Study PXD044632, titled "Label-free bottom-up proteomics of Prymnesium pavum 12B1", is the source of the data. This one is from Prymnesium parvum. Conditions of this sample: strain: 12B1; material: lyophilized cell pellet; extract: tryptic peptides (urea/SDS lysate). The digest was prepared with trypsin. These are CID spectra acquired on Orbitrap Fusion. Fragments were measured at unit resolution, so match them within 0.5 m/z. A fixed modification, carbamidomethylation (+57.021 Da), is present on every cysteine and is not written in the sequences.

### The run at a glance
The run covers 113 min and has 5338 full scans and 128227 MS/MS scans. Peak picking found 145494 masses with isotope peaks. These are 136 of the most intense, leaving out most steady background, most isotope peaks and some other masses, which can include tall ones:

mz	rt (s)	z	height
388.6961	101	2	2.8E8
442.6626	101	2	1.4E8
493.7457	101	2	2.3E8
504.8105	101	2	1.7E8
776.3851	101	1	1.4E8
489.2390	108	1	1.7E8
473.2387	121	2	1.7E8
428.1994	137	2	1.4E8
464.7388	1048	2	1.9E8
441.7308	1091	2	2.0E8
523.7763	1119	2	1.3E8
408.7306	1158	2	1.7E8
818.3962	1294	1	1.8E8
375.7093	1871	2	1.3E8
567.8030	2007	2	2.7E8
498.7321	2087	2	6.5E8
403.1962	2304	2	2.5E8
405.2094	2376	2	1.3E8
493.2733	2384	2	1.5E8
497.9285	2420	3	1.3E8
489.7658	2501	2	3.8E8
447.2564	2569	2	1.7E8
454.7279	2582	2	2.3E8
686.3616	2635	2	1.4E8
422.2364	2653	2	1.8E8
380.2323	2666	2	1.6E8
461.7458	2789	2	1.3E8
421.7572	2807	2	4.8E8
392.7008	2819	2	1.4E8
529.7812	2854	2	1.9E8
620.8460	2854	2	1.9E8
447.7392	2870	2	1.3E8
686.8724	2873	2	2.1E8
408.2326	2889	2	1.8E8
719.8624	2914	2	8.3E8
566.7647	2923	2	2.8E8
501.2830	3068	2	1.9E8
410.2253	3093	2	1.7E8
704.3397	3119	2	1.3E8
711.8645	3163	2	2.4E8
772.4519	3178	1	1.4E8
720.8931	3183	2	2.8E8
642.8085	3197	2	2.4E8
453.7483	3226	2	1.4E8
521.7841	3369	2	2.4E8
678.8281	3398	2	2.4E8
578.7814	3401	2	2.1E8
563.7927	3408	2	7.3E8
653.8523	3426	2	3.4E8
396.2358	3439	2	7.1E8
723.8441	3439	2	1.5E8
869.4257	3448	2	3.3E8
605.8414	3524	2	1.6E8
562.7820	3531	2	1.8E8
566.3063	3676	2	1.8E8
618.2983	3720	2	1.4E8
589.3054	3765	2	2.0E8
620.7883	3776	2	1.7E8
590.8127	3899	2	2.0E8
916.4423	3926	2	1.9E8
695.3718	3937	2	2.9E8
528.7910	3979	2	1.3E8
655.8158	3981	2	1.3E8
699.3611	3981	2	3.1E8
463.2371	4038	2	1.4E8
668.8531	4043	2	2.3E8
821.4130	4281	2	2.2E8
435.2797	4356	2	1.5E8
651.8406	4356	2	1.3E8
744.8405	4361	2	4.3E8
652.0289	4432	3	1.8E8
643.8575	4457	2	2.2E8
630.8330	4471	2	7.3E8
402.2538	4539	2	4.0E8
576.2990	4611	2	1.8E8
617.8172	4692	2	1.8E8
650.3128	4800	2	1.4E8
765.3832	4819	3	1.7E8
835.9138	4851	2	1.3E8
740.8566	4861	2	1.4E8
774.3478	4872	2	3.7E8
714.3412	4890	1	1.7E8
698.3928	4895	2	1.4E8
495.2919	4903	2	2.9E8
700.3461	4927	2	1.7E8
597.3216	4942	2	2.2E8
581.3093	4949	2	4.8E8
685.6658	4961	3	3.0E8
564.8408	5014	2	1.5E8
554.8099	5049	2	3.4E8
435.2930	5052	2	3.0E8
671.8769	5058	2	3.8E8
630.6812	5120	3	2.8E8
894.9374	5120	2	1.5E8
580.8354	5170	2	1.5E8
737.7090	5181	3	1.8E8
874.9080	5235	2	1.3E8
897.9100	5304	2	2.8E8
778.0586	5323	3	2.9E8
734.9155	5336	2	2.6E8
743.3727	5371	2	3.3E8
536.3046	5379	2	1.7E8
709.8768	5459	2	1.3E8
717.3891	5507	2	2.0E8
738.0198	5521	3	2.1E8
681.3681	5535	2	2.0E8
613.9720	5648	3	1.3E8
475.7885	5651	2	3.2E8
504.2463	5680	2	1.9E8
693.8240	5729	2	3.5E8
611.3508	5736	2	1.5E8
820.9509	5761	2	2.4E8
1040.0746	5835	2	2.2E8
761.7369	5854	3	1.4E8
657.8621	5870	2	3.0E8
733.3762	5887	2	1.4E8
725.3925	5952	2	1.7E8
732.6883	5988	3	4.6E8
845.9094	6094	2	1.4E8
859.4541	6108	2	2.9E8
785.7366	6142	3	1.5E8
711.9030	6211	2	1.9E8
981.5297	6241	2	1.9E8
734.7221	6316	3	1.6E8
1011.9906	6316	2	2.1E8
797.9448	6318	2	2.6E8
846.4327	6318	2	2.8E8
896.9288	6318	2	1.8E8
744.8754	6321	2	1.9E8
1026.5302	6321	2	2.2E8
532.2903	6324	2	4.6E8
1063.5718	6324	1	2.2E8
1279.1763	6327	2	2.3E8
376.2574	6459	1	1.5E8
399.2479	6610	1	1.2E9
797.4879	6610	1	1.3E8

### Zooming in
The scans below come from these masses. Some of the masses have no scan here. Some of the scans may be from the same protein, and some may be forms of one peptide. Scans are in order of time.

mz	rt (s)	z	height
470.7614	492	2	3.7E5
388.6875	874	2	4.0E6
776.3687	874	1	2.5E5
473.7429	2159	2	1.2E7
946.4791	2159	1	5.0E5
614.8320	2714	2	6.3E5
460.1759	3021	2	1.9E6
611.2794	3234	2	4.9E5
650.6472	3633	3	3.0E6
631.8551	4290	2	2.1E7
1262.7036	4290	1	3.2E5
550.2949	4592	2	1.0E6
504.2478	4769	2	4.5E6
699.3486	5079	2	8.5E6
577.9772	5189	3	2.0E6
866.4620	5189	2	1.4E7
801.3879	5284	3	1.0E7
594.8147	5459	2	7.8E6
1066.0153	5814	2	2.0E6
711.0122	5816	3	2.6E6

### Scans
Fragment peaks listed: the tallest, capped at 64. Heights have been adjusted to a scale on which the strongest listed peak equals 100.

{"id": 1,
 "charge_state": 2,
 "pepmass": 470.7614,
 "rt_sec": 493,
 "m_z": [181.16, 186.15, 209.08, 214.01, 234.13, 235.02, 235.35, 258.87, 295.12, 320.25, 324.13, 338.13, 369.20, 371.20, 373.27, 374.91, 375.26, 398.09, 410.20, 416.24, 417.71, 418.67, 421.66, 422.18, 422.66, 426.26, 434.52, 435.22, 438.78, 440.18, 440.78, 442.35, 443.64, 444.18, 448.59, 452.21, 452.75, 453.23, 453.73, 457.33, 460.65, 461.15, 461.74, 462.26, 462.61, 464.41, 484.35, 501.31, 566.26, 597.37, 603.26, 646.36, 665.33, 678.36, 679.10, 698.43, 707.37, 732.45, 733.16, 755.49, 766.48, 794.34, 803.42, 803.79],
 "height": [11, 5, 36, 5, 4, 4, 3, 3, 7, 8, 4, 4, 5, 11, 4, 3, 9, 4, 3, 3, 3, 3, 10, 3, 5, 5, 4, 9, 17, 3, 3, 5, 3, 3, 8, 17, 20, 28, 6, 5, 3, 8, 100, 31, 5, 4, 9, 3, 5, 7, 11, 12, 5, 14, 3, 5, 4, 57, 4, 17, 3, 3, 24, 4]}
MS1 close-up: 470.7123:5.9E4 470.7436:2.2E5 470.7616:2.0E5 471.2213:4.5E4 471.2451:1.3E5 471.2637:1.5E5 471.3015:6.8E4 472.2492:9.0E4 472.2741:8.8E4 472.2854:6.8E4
Top hit: ANGTLIHSK [99%]
From: Selenoprotein W (AB1Y20_003622, A0AB34J7H4)
Explained peaks: 461.74 is precursor-H2O²⁺, 755.49 is y7, 371.20 is y3, 484.35 is y4, 435.22 is y8²⁺, 597.37 is y5, 186.15 is b2, 457.33 is b5, 698.43 is y6, 707.37 is b7, 234.13 is y2, 440.18 is b5-NH3, 794.34 is b8

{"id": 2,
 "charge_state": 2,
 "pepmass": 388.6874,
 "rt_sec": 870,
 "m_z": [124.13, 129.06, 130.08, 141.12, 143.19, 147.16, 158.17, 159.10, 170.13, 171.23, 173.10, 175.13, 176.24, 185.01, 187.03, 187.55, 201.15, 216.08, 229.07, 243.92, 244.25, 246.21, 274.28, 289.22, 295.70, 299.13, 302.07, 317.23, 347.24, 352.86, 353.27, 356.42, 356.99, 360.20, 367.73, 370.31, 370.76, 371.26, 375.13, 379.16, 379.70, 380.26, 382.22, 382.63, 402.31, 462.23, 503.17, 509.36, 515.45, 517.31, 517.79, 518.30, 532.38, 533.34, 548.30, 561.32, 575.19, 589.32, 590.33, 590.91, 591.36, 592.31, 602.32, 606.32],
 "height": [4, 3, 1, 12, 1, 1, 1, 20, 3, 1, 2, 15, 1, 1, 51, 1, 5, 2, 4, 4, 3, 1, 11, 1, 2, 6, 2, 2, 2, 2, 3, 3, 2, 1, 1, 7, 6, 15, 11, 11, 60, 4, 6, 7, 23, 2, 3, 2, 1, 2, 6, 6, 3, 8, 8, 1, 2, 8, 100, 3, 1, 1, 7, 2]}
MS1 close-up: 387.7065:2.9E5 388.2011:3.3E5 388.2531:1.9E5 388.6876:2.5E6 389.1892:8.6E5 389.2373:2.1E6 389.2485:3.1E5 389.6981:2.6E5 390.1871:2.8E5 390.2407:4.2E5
Top hit: GEGMQVR [99%]
From: Beta-adaptin appendage C-terminal subdomain domain-containing protein (AB1Y20_007749, A0AB34IUV0)
Explained peaks: 590.33 is y5, 379.70 is precursor-H2O²⁺, 187.03 is b2, 402.31 is y3, 159.10 is a2, 175.13 is y1, 375.13 is b4, 274.28 is y2, 533.34 is y4, 602.32 is b6, 244.25 is b3, 503.17 is b5, 295.70 is y5²⁺, 216.08 is a3

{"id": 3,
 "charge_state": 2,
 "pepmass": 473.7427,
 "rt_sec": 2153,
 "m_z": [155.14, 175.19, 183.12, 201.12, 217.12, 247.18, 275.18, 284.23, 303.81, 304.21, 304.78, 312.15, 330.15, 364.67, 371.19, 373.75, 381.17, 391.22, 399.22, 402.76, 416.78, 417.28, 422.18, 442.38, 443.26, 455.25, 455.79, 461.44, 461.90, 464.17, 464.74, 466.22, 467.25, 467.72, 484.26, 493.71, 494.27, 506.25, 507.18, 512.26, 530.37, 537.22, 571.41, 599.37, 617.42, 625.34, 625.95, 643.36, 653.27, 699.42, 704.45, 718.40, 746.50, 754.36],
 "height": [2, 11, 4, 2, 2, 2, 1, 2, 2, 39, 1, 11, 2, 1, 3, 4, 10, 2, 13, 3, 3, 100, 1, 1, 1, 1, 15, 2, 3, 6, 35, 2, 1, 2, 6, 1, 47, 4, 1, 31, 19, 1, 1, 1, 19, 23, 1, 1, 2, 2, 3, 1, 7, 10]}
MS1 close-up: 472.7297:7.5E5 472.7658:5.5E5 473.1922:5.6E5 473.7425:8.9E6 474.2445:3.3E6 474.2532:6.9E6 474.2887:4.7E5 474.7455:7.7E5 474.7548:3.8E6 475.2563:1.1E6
Top hit: EAESIIER [99%]
From: Beta-adaptin appendage C-terminal subdomain domain-containing protein (AB1Y20_007749, A0AB34IUV0)
Explained peaks: 417.28 is y3, 304.21 is y2, 464.74 is precursor-H2O²⁺, 512.26 is b5-H2O, 625.34 is b6-H2O, 617.42 is y5, 530.37 is y4, 399.22 is b4-H2O, 175.19 is y1, 312.15 is b3-H2O, 754.36 is b7-H2O, 746.50 is y6, 183.12 is b2-H2O, 373.75 is y6²⁺, 201.12 is b2, 330.15 is b3

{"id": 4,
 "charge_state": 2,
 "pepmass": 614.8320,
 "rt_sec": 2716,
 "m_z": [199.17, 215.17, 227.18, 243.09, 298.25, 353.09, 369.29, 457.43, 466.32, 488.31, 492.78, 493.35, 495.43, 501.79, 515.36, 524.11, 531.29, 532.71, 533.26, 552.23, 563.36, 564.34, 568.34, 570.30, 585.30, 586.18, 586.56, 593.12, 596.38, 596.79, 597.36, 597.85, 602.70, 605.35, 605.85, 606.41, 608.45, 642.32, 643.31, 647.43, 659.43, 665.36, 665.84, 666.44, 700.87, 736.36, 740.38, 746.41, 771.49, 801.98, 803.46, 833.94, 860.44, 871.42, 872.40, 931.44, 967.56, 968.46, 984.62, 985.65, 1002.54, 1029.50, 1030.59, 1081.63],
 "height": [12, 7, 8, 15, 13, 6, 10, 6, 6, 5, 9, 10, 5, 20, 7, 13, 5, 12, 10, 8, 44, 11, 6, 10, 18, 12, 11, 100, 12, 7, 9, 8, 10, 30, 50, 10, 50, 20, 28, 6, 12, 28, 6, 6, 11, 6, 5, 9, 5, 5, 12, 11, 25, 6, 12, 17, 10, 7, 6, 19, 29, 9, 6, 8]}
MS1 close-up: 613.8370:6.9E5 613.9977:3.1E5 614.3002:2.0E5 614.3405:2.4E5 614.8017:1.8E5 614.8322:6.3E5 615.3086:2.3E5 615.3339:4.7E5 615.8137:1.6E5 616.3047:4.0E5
Top hit: LIAAGGSGANELR [99%]
From: Anaphase-promoting complex subunit 4-like WD40 domain-containing protein (AB1Y20_006538, A0AB34J0L4)
Explained peaks: 605.85 is precursor-H2O²⁺, 1002.54 is y11, 860.44 is y9, 501.79 is y11²⁺, 642.32 is y6-NH3, 585.30 is y5-NH3, 931.44 is y10, 298.25 is b3, 659.43 is y6, 803.46 is y8, 199.17 is a2, 369.29 is b4, 570.30 is b7, 746.41 is y7, 227.18 is b2, 984.62 is y11-H2O, 531.29 is y4

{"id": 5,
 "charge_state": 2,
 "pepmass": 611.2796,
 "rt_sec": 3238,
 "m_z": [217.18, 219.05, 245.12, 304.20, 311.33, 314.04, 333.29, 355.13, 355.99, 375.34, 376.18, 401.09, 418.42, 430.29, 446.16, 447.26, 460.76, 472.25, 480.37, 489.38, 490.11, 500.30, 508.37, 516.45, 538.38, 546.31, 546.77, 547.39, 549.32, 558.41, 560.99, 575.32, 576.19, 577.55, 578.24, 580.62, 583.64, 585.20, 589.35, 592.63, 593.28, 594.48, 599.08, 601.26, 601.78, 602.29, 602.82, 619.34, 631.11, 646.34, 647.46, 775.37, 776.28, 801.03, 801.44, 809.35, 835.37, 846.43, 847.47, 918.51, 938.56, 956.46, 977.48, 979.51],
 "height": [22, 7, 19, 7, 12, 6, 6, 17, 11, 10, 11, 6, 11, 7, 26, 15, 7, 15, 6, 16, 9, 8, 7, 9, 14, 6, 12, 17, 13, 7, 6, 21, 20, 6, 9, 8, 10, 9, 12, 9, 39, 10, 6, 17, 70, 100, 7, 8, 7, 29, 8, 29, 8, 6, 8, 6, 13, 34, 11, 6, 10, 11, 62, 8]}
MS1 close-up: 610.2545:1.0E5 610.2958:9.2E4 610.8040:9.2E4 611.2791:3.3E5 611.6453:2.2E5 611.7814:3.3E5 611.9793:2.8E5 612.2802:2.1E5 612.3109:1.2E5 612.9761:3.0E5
Top hit: LMMAEAEAAER [99%]
From: Uncharacterized protein (AB1Y20_017757, A0AB34JMN1)
Explained peaks: 602.29 is precursor-H2O²⁺, 977.48 is y9, 846.43 is y8, 646.34 is y6, 775.37 is y7, 446.16 is y4, 217.18 is a2, 575.32 is y5, 245.12 is b2, 489.38 is y9²⁺, 447.26 is b4, 376.18 is b3, 375.34 is y3, 647.46 is y6 M+1, 619.34 is a6, 304.20 is y2, 918.51 is b9

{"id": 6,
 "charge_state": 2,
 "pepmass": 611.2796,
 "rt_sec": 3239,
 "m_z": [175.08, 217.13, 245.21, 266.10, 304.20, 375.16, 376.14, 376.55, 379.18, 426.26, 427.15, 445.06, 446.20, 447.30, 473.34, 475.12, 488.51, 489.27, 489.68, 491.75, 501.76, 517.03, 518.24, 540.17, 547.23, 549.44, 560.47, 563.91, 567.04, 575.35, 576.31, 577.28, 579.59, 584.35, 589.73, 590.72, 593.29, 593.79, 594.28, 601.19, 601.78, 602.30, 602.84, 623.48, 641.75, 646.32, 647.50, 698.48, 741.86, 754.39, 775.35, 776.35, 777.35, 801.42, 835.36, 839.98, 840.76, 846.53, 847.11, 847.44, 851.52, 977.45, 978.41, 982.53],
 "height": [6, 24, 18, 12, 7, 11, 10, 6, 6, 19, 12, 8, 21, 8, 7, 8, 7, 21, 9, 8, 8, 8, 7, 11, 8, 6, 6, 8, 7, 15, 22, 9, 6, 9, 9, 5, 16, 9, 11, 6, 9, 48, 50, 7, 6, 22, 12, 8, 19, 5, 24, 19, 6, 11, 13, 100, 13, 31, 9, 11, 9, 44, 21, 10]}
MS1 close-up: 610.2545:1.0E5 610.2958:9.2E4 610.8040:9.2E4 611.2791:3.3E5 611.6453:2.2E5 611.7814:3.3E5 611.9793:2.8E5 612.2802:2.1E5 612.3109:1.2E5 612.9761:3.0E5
Same precursor as scan 5 and at about the same time. The peaks in common include scan 5's y3, y4, y5, y6, y7, y8, y9 and y9²⁺.
Top hit: LMMAEAEAAER [99%]
From: Uncharacterized protein (AB1Y20_017757, A0AB34JMN1)
Explained peaks: 602.30 is precursor-H2O²⁺, 977.45 is y9, 846.53 is y8, 775.35 is y7, 217.13 is a2, 576.31 is b5, 646.32 is y6, 978.41 is y9 M+1, 489.27 is y9²⁺, 446.20 is y4, 245.21 is b2, 575.35 is y5, 647.50 is y6 M+1, 375.16 is y3, 577.28 is b5 M+1, 304.20 is y2, 175.08 is y1, 379.18 is y7-H2O²⁺

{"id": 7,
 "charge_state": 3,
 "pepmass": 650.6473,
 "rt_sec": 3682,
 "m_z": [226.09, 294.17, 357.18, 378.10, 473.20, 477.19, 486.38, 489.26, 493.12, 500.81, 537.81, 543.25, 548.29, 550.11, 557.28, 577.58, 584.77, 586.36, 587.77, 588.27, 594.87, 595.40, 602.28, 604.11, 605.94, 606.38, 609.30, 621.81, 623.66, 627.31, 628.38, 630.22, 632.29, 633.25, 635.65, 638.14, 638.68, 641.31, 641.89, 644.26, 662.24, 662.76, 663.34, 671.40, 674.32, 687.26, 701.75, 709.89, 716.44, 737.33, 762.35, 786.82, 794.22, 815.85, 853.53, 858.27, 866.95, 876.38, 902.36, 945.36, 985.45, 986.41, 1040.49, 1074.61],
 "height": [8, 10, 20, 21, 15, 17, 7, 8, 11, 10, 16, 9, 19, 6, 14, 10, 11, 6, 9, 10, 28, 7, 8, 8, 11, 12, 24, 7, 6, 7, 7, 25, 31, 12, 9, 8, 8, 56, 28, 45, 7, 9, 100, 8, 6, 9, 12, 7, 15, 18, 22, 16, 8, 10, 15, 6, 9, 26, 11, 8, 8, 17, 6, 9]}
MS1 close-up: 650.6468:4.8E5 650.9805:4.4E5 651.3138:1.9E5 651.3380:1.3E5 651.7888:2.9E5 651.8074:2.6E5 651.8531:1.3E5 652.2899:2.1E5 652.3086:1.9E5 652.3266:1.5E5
Top hit: SDVHGLPPAAENVDAVCAK [99%]
From: Beta-adaptin appendage C-terminal subdomain domain-containing protein (AB1Y20_007749, A0AB34IUV0)
Explained peaks: 663.34 is y6, 644.26 is b13²⁺, 594.87 is b12²⁺, 876.38 is y8, 609.30 is b6, 762.35 is y7, 378.10 is y3, 548.29 is y5, 737.33 is b15²⁺, 477.19 is y4, 786.82 is b16²⁺, 537.81 is b11²⁺, 473.20 is b10²⁺, 701.75 is b14²⁺, 902.36 is b18²⁺, 866.95 is b17²⁺, 1074.61 is b11, 671.40 is y13²⁺, 945.36 is b10

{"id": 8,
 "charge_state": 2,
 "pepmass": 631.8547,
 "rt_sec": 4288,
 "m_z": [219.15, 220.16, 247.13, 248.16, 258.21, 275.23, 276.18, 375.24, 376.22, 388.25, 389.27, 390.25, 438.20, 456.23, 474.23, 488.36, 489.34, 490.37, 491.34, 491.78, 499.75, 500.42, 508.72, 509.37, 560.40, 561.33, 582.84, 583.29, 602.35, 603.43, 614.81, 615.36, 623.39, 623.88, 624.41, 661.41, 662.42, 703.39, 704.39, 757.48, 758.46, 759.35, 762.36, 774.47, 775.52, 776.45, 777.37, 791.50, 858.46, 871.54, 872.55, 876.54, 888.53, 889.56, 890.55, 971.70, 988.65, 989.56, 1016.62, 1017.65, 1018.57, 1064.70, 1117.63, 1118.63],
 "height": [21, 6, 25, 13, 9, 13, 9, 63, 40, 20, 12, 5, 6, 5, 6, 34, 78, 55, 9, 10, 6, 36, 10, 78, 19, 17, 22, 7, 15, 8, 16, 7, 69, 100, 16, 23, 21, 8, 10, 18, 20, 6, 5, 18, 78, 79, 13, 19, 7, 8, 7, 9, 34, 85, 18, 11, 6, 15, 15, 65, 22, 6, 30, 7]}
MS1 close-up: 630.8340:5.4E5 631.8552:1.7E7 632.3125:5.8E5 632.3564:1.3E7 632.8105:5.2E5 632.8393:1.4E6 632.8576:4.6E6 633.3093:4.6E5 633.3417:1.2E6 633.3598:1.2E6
Top hit: VFQINTATLQK [99%]
From: Beta-adaptin appendage C-terminal subdomain domain-containing protein (AB1Y20_007749, A0AB34IUV0)
Explained peaks: 489.34 is y4, 775.52 is y7, 375.24 is b3, 888.53 is y8, 488.36 is b4, 247.13 is b2, 661.41 is y6, 219.15 is a2, 388.25 is y3, 758.46 is y7-NH3, 560.40 is y5, 757.48 is y7-H2O or b7-NH3, 774.47 is b7, 602.35 is b5, 1016.62 is y9, 275.23 is y2, 258.21 is y2-NH3, 703.39 is b6, 871.54 is y8-NH3, 858.46 is b8-NH3, 759.35 is y7-NH3 M+1, 988.65 is b9

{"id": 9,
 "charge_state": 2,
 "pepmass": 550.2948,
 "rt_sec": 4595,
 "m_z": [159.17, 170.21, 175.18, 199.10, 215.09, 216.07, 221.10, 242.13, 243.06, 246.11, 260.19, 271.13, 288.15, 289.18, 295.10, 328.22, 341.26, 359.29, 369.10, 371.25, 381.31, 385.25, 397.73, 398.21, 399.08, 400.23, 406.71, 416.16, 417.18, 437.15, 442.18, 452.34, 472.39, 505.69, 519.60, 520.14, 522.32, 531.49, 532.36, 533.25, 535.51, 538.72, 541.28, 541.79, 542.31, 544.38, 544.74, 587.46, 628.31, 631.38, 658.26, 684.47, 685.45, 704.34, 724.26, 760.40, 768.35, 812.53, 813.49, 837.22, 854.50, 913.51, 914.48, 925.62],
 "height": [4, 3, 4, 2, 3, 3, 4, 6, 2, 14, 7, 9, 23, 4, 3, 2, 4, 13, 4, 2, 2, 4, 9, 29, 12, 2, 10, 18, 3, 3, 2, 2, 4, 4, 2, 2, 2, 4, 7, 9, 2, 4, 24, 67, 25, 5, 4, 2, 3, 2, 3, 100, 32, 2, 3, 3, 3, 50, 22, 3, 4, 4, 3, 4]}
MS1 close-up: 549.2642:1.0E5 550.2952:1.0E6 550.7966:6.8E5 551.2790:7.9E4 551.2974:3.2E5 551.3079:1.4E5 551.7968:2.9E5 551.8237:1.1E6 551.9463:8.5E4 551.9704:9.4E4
Top hit: WTQPDLLAR [99%]
From: Uncharacterized protein (AB1Y20_022508, A0AB34JGG4)
Explained peaks: 684.47 is y6, 812.53 is y7, 685.45 is y6 M+1, 398.21 is b3-H2O, 541.28 is precursor-H2O²⁺, 288.15 is b2, 813.49 is y7 M+1, 416.16 is b3, 246.11 is y2, 359.29 is y3, 406.71 is y7²⁺, 271.13 is b2-NH3, 260.19 is a2, 472.39 is y4, 854.50 is b7, 913.51 is y8, 341.26 is y3-H2O, 175.18 is y1, 925.62 is b8, 628.31 is b5, 417.18 is b3 M+1, 914.48 is y8 M+1, 587.46 is y5

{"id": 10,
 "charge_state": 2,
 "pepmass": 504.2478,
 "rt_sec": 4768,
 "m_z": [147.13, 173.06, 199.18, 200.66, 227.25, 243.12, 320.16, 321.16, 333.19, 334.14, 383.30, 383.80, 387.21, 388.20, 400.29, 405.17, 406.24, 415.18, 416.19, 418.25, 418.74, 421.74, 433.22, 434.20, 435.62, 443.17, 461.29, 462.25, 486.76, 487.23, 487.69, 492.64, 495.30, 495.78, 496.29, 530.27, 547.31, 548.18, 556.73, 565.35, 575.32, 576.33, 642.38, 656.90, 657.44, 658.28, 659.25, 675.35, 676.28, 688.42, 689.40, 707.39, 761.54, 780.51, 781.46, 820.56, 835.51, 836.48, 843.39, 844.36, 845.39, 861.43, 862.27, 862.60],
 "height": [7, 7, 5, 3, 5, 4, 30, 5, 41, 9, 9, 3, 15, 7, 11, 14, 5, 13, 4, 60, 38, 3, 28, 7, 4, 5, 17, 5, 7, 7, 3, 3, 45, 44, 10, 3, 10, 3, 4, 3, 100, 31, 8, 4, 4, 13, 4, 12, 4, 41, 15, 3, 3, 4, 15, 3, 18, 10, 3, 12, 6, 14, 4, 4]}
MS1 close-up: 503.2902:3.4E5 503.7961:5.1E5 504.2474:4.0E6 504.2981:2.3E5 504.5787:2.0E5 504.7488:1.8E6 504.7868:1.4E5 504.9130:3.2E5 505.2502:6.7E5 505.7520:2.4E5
Top hit: GDFLNQWK [99%]
From: Beta-adaptin appendage C-terminal subdomain domain-containing protein (AB1Y20_007749, A0AB34IUV0)
Explained peaks: 575.32 is y4, 418.25 is y6²⁺, 495.30 is precursor-H2O²⁺, 688.42 is y5, 333.19 is y2, 576.33 is y4 M+1, 320.16 is b3, 433.22 is b4, 835.51 is y6, 461.29 is y3, 689.40 is y5 M+1, 861.43 is b7, 415.18 is b4-H2O, 658.28 is b6-NH3, 675.35 is b6, 844.36 is b7-NH3, 547.31 is b5, 836.48 is y6 M+1, 434.20 is b4 M+1, 173.06 is b2, 147.13 is y1, 845.39 is b7-NH3 M+1, 462.25 is y3 M+1, 676.28 is b6 M+1, 659.25 is b6-NH3 M+1, 862.27 is b7 M+1, 416.19 is b4-H2O M+1, 530.27 is b5-NH3, 843.39 is b7-H2O, 548.18 is b5 M+1

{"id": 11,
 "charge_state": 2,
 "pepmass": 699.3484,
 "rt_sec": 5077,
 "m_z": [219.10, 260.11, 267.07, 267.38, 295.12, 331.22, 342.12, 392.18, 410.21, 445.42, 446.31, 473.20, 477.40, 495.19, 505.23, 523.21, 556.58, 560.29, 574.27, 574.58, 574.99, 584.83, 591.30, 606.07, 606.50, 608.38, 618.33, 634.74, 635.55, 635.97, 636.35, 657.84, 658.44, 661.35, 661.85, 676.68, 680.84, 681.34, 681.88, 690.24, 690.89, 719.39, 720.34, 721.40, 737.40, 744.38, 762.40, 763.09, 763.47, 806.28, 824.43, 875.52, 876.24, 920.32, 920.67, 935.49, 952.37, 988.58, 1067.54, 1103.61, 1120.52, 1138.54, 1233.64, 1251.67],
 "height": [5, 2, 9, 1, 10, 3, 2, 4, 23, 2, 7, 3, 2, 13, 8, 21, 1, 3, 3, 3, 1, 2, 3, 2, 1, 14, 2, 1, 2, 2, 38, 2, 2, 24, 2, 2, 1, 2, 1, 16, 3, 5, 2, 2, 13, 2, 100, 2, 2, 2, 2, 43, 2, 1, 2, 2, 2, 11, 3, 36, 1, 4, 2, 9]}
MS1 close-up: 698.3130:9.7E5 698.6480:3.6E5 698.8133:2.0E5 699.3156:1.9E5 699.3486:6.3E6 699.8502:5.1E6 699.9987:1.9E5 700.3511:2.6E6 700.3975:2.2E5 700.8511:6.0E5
Top hit: YMDLITSQDALK [99%]
From: Beta-adaptin appendage C-terminal subdomain domain-containing protein (AB1Y20_007749, A0AB34IUV0)
Explained peaks: 762.40 is y7, 875.52 is y8, 636.35 is b5, 1103.61 is y10, 661.35 is y6, 410.21 is b3, 523.21 is b4, 690.24 is precursor-H2O²⁺, 608.38 is a5, 495.19 is a4 or y9²⁺, 737.40 is b6, 988.58 is y9, 295.12 is b2, 1251.67 is b11, 267.07 is a2, 505.23 is b4-H2O, 446.31 is y4, 719.39 is b6-H2O, 392.18 is b3-H2O, 1138.54 is b10, 1067.54 is b9, 574.27 is y5, 331.22 is y3, 618.33 is b5-H2O, 824.43 is b7, 952.37 is b8, 744.38 is y7-H2O, 720.34 is b6-H2O M+1

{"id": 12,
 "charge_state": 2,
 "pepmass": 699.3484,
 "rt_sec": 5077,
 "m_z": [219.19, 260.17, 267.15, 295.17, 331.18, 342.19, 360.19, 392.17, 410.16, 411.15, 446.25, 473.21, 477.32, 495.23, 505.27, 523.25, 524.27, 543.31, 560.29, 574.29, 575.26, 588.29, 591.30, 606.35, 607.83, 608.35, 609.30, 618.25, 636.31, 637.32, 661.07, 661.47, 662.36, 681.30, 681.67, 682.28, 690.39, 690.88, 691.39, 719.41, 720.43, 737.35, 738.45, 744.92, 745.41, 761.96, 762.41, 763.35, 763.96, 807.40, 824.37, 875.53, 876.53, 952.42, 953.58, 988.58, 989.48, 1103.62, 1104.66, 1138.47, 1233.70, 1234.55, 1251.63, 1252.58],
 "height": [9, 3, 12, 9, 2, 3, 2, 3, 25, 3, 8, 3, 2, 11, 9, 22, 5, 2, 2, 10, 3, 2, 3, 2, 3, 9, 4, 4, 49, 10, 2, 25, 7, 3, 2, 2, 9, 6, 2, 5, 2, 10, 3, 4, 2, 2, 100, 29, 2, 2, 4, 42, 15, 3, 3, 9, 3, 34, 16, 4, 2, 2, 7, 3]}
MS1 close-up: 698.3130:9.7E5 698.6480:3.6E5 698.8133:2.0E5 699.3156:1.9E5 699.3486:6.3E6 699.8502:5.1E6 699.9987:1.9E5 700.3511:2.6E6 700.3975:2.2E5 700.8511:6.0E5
Same precursor as scan 11 and at about the same time. The peaks in common include scan 11's b11, y4, y5, y6, y7, y8, y9 and y10.
Top hit: YMDLITSQDALK [99%]
From: Beta-adaptin appendage C-terminal subdomain domain-containing protein (AB1Y20_007749, A0AB34IUV0)
Explained peaks: 762.41 is y7, 636.31 is b5, 875.53 is y8, 1103.62 is y10, 763.35 is y7 M+1, 410.16 is b3, 661.47 is y6, 523.25 is b4, 1104.66 is y10 M+1, 876.53 is y8 M+1, 267.15 is a2, 495.23 is a4, 574.29 is y5, 737.35 is b6, 637.32 is b5 M+1, 690.39 is precursor-H2O²⁺, 295.17 is b2, 988.58 is y9, 608.35 is a5, 505.27 is b4-H2O, 446.25 is y4, 1251.63 is b11, 662.36 is y6 M+1, 719.41 is b6-H2O, 524.27 is b4 M+1, 1138.47 is b10, 618.25 is b5-H2O, 824.37 is b7, 411.15 is b3 M+1, 260.17 is y2, 952.42 is b8, 738.45 is b6 M+1, 1252.58 is b11 M+1, 392.17 is b3-H2O, 989.48 is y9 M+1, 575.26 is y5 M+1, 807.40 is b7-NH3, 1233.70 is b11-H2O, 745.41 is y7-NH3, 720.43 is b6-H2O M+1

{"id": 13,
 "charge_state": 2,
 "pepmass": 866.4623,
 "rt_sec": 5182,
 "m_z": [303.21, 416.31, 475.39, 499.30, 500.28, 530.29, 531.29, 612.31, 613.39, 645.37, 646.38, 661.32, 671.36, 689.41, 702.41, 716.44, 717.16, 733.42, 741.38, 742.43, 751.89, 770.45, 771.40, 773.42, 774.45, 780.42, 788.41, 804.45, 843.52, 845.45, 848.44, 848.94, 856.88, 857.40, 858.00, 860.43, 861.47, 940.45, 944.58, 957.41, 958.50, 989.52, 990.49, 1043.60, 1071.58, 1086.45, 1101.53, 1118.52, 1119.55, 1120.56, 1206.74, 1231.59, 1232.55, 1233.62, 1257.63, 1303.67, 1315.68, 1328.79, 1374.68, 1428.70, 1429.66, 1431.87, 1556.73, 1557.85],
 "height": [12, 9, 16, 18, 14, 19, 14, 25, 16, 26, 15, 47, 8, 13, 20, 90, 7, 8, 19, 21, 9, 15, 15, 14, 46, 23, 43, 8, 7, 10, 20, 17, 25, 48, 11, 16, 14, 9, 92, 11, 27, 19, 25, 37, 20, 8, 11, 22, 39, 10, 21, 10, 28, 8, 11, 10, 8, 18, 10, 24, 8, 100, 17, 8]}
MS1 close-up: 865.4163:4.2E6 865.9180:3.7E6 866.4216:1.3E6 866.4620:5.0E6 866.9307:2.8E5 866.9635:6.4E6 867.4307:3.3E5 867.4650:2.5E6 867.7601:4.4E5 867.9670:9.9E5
Top hit: ATQPQYVGLLGESIQK [99%]
From: Beta-adaptin appendage C-terminal subdomain domain-containing protein (AB1Y20_007749, A0AB34IUV0)
Explained peaks: 1431.87 is y13, 944.58 is y9, 716.44 is y13²⁺, 857.40 is precursor-H2O²⁺, 661.32 is y6, 774.45 is y7, 788.41 is b7, 1043.60 is y10, 958.50 is b9, 780.42 is y14²⁺, 1206.74 is y11, 1071.58 is b10, 475.39 is y4, 770.45 is b7-H2O, 689.41 is b6, 1257.63 is b12, 845.45 is b8, 940.45 is b9-H2O, 671.36 is b6-H2O

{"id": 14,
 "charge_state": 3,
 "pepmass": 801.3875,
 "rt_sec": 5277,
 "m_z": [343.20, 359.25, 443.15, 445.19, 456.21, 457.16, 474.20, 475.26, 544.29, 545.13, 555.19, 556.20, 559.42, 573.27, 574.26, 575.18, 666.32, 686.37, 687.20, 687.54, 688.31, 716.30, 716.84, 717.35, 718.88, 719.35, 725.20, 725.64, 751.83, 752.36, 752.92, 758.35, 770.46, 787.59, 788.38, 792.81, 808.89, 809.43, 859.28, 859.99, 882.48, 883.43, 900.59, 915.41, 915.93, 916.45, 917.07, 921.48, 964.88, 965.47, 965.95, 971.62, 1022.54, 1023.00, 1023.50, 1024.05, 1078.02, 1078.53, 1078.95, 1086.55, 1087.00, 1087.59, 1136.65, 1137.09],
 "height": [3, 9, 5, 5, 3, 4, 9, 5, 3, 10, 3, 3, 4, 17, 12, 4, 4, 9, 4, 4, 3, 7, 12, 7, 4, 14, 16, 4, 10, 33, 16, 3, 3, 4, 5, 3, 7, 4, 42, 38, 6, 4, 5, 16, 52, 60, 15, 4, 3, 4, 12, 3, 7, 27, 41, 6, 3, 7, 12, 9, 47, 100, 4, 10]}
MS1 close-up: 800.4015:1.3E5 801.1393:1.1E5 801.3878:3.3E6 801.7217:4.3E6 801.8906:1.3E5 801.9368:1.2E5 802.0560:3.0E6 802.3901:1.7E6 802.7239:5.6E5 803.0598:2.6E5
Top hit: MVQDVLTLATQDSDNPDLRDR [99%]
From: Beta-adaptin appendage C-terminal subdomain domain-containing protein (AB1Y20_007749, A0AB34IUV0)
Explained peaks: 1087.59 is y9, 915.93 is y16²⁺, 1087.00 is y19²⁺, 859.28 is y15²⁺, 1023.00 is y18²⁺, 573.27 is b5, 751.83 is y13²⁺, 474.20 is b4, 359.25 is b3, 686.37 is b6, 716.30 is y12²⁺, 882.48 is b8-H2O, 900.59 is b8, 787.59 is b7, 457.16 is b4-NH3, 687.20 is b6 M+1, 559.42 is y4, 971.62 is b9, 456.21 is b4-H2O, 770.46 is b7-NH3

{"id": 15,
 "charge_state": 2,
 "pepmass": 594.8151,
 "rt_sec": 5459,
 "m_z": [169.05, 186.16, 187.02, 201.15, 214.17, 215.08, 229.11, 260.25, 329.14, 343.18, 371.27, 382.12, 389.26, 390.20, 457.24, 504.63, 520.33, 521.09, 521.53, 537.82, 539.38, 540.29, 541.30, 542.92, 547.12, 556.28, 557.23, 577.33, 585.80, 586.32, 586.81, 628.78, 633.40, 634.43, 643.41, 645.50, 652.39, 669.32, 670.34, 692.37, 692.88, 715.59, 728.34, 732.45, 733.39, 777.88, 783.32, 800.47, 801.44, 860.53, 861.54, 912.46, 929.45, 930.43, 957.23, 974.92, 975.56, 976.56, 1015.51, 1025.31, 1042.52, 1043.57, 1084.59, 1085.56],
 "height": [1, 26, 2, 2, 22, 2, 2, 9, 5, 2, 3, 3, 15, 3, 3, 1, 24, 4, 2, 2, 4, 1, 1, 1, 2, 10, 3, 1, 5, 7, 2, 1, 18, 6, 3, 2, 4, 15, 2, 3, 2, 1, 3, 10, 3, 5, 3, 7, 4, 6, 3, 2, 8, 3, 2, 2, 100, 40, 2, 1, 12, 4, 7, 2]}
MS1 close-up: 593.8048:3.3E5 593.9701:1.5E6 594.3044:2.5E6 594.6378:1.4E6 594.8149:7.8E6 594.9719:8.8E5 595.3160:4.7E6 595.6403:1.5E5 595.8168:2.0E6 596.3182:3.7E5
Top hit: NVDQVLMELK [99%]
From: Beta-adaptin appendage C-terminal subdomain domain-containing protein (AB1Y20_007749, A0AB34IUV0)
Explained peaks: 975.56 is y8, 976.56 is y8 M+1, 186.16 is a2, 520.33 is y4, 214.17 is b2, 633.40 is y5, 389.26 is y3, 669.32 is b6, 1042.52 is b9, 732.45 is y6, 556.28 is b5, 260.25 is y2, 929.45 is b8, 800.47 is b7, 634.43 is y5 M+1, 860.53 is y7, 585.80 is precursor-H2O²⁺, 329.14 is b3, 1043.57 is b9 M+1, 801.44 is b7 M+1, 539.38 is b5-NH3, 652.39 is b6-NH3, 861.54 is y7 M+1, 557.23 is b5 M+1, 457.24 is b4, 371.27 is y3-H2O, 390.20 is y3 M+1, 930.43 is b8 M+1, 733.39 is y6 M+1, 783.32 is b7-NH3, 670.34 is b6 M+1, 540.29 is b5-NH3 M+1

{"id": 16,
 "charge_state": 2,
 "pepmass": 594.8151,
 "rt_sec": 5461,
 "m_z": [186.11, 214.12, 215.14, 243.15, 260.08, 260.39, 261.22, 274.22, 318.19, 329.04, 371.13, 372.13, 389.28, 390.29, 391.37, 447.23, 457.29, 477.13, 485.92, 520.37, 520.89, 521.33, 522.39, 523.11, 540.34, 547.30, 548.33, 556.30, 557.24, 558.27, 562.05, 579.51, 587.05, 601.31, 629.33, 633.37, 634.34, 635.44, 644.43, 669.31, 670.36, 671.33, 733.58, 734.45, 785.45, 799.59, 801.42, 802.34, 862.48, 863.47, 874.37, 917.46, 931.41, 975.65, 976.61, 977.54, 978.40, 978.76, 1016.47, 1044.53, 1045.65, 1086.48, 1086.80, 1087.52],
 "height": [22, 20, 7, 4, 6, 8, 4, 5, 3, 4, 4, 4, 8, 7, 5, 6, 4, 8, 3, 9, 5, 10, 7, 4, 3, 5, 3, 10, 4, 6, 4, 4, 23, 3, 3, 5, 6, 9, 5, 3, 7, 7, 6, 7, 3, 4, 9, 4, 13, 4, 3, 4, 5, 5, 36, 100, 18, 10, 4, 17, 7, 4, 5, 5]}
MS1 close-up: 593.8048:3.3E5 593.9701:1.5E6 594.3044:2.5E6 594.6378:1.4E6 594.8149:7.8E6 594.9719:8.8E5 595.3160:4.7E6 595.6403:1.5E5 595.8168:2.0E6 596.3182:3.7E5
The same precursor as scan 15 and at about the same time. The peaks in common include that scan's b4, b5, b6, y2, y3, y4, y5 and y8.
Top hit: NVDQVLMELK [90%]
From: Beta-adaptin appendage C-terminal subdomain domain-containing protein (AB1Y20_007749, A0AB34IUV0)
Explained peaks: 186.11 is a2, 214.12 is b2, 556.30 is b5, 520.37 is y4, 389.28 is y3, 260.08 is y2, 975.65 is y8, 633.37 is y5, 457.29 is b4, 557.24 is b5 M+1, 669.31 is b6

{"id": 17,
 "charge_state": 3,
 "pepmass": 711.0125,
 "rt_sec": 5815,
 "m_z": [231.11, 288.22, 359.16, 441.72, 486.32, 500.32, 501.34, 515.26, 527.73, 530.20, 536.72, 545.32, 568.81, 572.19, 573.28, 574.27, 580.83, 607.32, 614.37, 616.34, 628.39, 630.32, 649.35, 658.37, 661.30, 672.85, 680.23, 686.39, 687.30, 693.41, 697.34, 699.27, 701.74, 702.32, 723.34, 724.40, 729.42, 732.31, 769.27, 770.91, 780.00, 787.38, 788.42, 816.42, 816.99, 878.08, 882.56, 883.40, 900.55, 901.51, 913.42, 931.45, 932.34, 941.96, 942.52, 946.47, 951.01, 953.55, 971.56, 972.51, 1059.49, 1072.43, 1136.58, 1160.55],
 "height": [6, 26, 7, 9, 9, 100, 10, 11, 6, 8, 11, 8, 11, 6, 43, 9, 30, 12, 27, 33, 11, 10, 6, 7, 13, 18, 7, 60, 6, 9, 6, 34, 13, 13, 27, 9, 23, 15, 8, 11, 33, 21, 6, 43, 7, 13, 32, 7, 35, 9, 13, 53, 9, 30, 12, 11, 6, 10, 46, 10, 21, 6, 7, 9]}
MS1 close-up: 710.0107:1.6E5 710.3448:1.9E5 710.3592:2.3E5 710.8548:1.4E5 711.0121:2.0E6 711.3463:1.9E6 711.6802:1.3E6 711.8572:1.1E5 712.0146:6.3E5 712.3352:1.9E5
Compared with scan 14, this peptide measures about 271.12 Da lighter. The peaks in common include scan 14's b3, b5, b6, b7, b8 and b9. Shifted by that mass, divided by the ion's charge: that scan's y4 to 288.22 (y2 here), y9 to 816.42 (y7 here), y12²⁺ to 580.83 (y10²⁺ here), y13²⁺ to 616.34 (y11²⁺ here), y15²⁺ to 723.34 (y13²⁺ here).
Top hit: MVQDVLTLATQDSDNPDLR [99%]
From: Beta-adaptin appendage C-terminal subdomain domain-containing protein (AB1Y20_007749, A0AB34IUV0)
Explained peaks: 500.32 is y4, 686.39 is b6, 931.45 is y8, 971.56 is b9, 573.28 is b5, 816.42 is y7, 900.55 is b8, 616.34 is y11²⁺, 780.00 is y14²⁺, 882.56 is b8-H2O, 580.83 is y10²⁺, 941.96 is y17-H2O²⁺, 723.34 is y13²⁺, 614.37 is y5, 288.22 is y2, 729.42 is y6, 787.38 is b7, 1059.49 is y9, 672.85 is y12²⁺, 913.42 is y8-H2O or b17-H2O²⁺, 878.08 is y16-H2O²⁺, 701.74 is b13²⁺, 607.32 is y11-H2O²⁺, 536.72 is b10²⁺, 770.91 is y14-H2O²⁺, 501.34 is y4 M+1, 972.51 is b9 M+1, 953.55 is b9-H2O, 901.51 is b8 M+1, 574.27 is b5 M+1, 932.34 is y8 M+1, 486.32 is b9²⁺, 1160.55 is y10, 530.20 is y9²⁺, 545.32 is a5, 359.16 is b3, 649.35 is b12-H2O²⁺, 687.30 is b6 M+1, 527.73 is b10-H2O²⁺, 951.01 is y17²⁺, 788.42 is b7 M+1, 231.11 is b2

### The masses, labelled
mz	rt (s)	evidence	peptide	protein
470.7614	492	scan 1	ANGTLIHSK	Selenoprotein W (A0AB34J7H4)
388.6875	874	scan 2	GEGMQVR	Beta-adaptin appendage C-terminal subdomain domain-containing protein (A0AB34IUV0)
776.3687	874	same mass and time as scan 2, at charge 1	GEGMQVR	Beta-adaptin appendage C-terminal subdomain domain-containing protein (A0AB34IUV0)
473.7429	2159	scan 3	EAESIIER	Beta-adaptin appendage C-terminal subdomain domain-containing protein (A0AB34IUV0)
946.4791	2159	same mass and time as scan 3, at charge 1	EAESIIER	Beta-adaptin appendage C-terminal subdomain domain-containing protein (A0AB34IUV0)
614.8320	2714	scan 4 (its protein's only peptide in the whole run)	LIAAGGSGANELR	Anaphase-promoting complex subunit 4-like WD40 domain-containing protein (A0AB34J0L4) (rests on one peptide)
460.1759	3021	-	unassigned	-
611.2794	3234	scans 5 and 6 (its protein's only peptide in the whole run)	LMMAEAEAAER	Uncharacterized protein (A0AB34JMN1) (rests on one peptide)
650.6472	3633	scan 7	SDVHGLPPAAENVDAVCAK	Beta-adaptin appendage C-terminal subdomain domain-containing protein (A0AB34IUV0)
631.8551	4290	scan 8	VFQINTATLQK	Beta-adaptin appendage C-terminal subdomain domain-containing protein (A0AB34IUV0)
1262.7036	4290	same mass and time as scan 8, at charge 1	VFQINTATLQK	Beta-adaptin appendage C-terminal subdomain domain-containing protein (A0AB34IUV0)
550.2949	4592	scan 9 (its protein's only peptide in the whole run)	WTQPDLLAR	Uncharacterized protein (A0AB34JGG4) (rests on one peptide)
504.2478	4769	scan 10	GDFLNQWK	Beta-adaptin appendage C-terminal subdomain domain-containing protein (A0AB34IUV0)
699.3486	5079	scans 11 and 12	YMDLITSQDALK	Beta-adaptin appendage C-terminal subdomain domain-containing protein (A0AB34IUV0)
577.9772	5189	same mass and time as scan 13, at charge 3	ATQPQYVGLLGESIQK	Beta-adaptin appendage C-terminal subdomain domain-containing protein (A0AB34IUV0)
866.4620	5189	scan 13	ATQPQYVGLLGESIQK	Beta-adaptin appendage C-terminal subdomain domain-containing protein (A0AB34IUV0)
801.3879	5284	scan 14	MVQDVLTLATQDSDNPDLRDR	Beta-adaptin appendage C-terminal subdomain domain-containing protein (A0AB34IUV0)
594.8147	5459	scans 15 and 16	NVDQVLMELK	Beta-adaptin appendage C-terminal subdomain domain-containing protein (A0AB34IUV0)
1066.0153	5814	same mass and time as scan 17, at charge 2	MVQDVLTLATQDSDNPDLR	Beta-adaptin appendage C-terminal subdomain domain-containing protein (A0AB34IUV0)
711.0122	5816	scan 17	MVQDVLTLATQDSDNPDLR	Beta-adaptin appendage C-terminal subdomain domain-containing protein (A0AB34IUV0)

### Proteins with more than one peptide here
- Scans 2, 3, 7, 8, 10, 11, 12, 13, 14, 15, 16 and 17: 10 peptides of Beta-adaptin appendage C-terminal subdomain domain-containing protein (AB1Y20_007749, A0AB34IUV0). These scans cover residues 211-221, 251-258, 281-292, 364-373, 516-536, 702-708, 819-826, 834-852 and 904-919 of its 923 residues.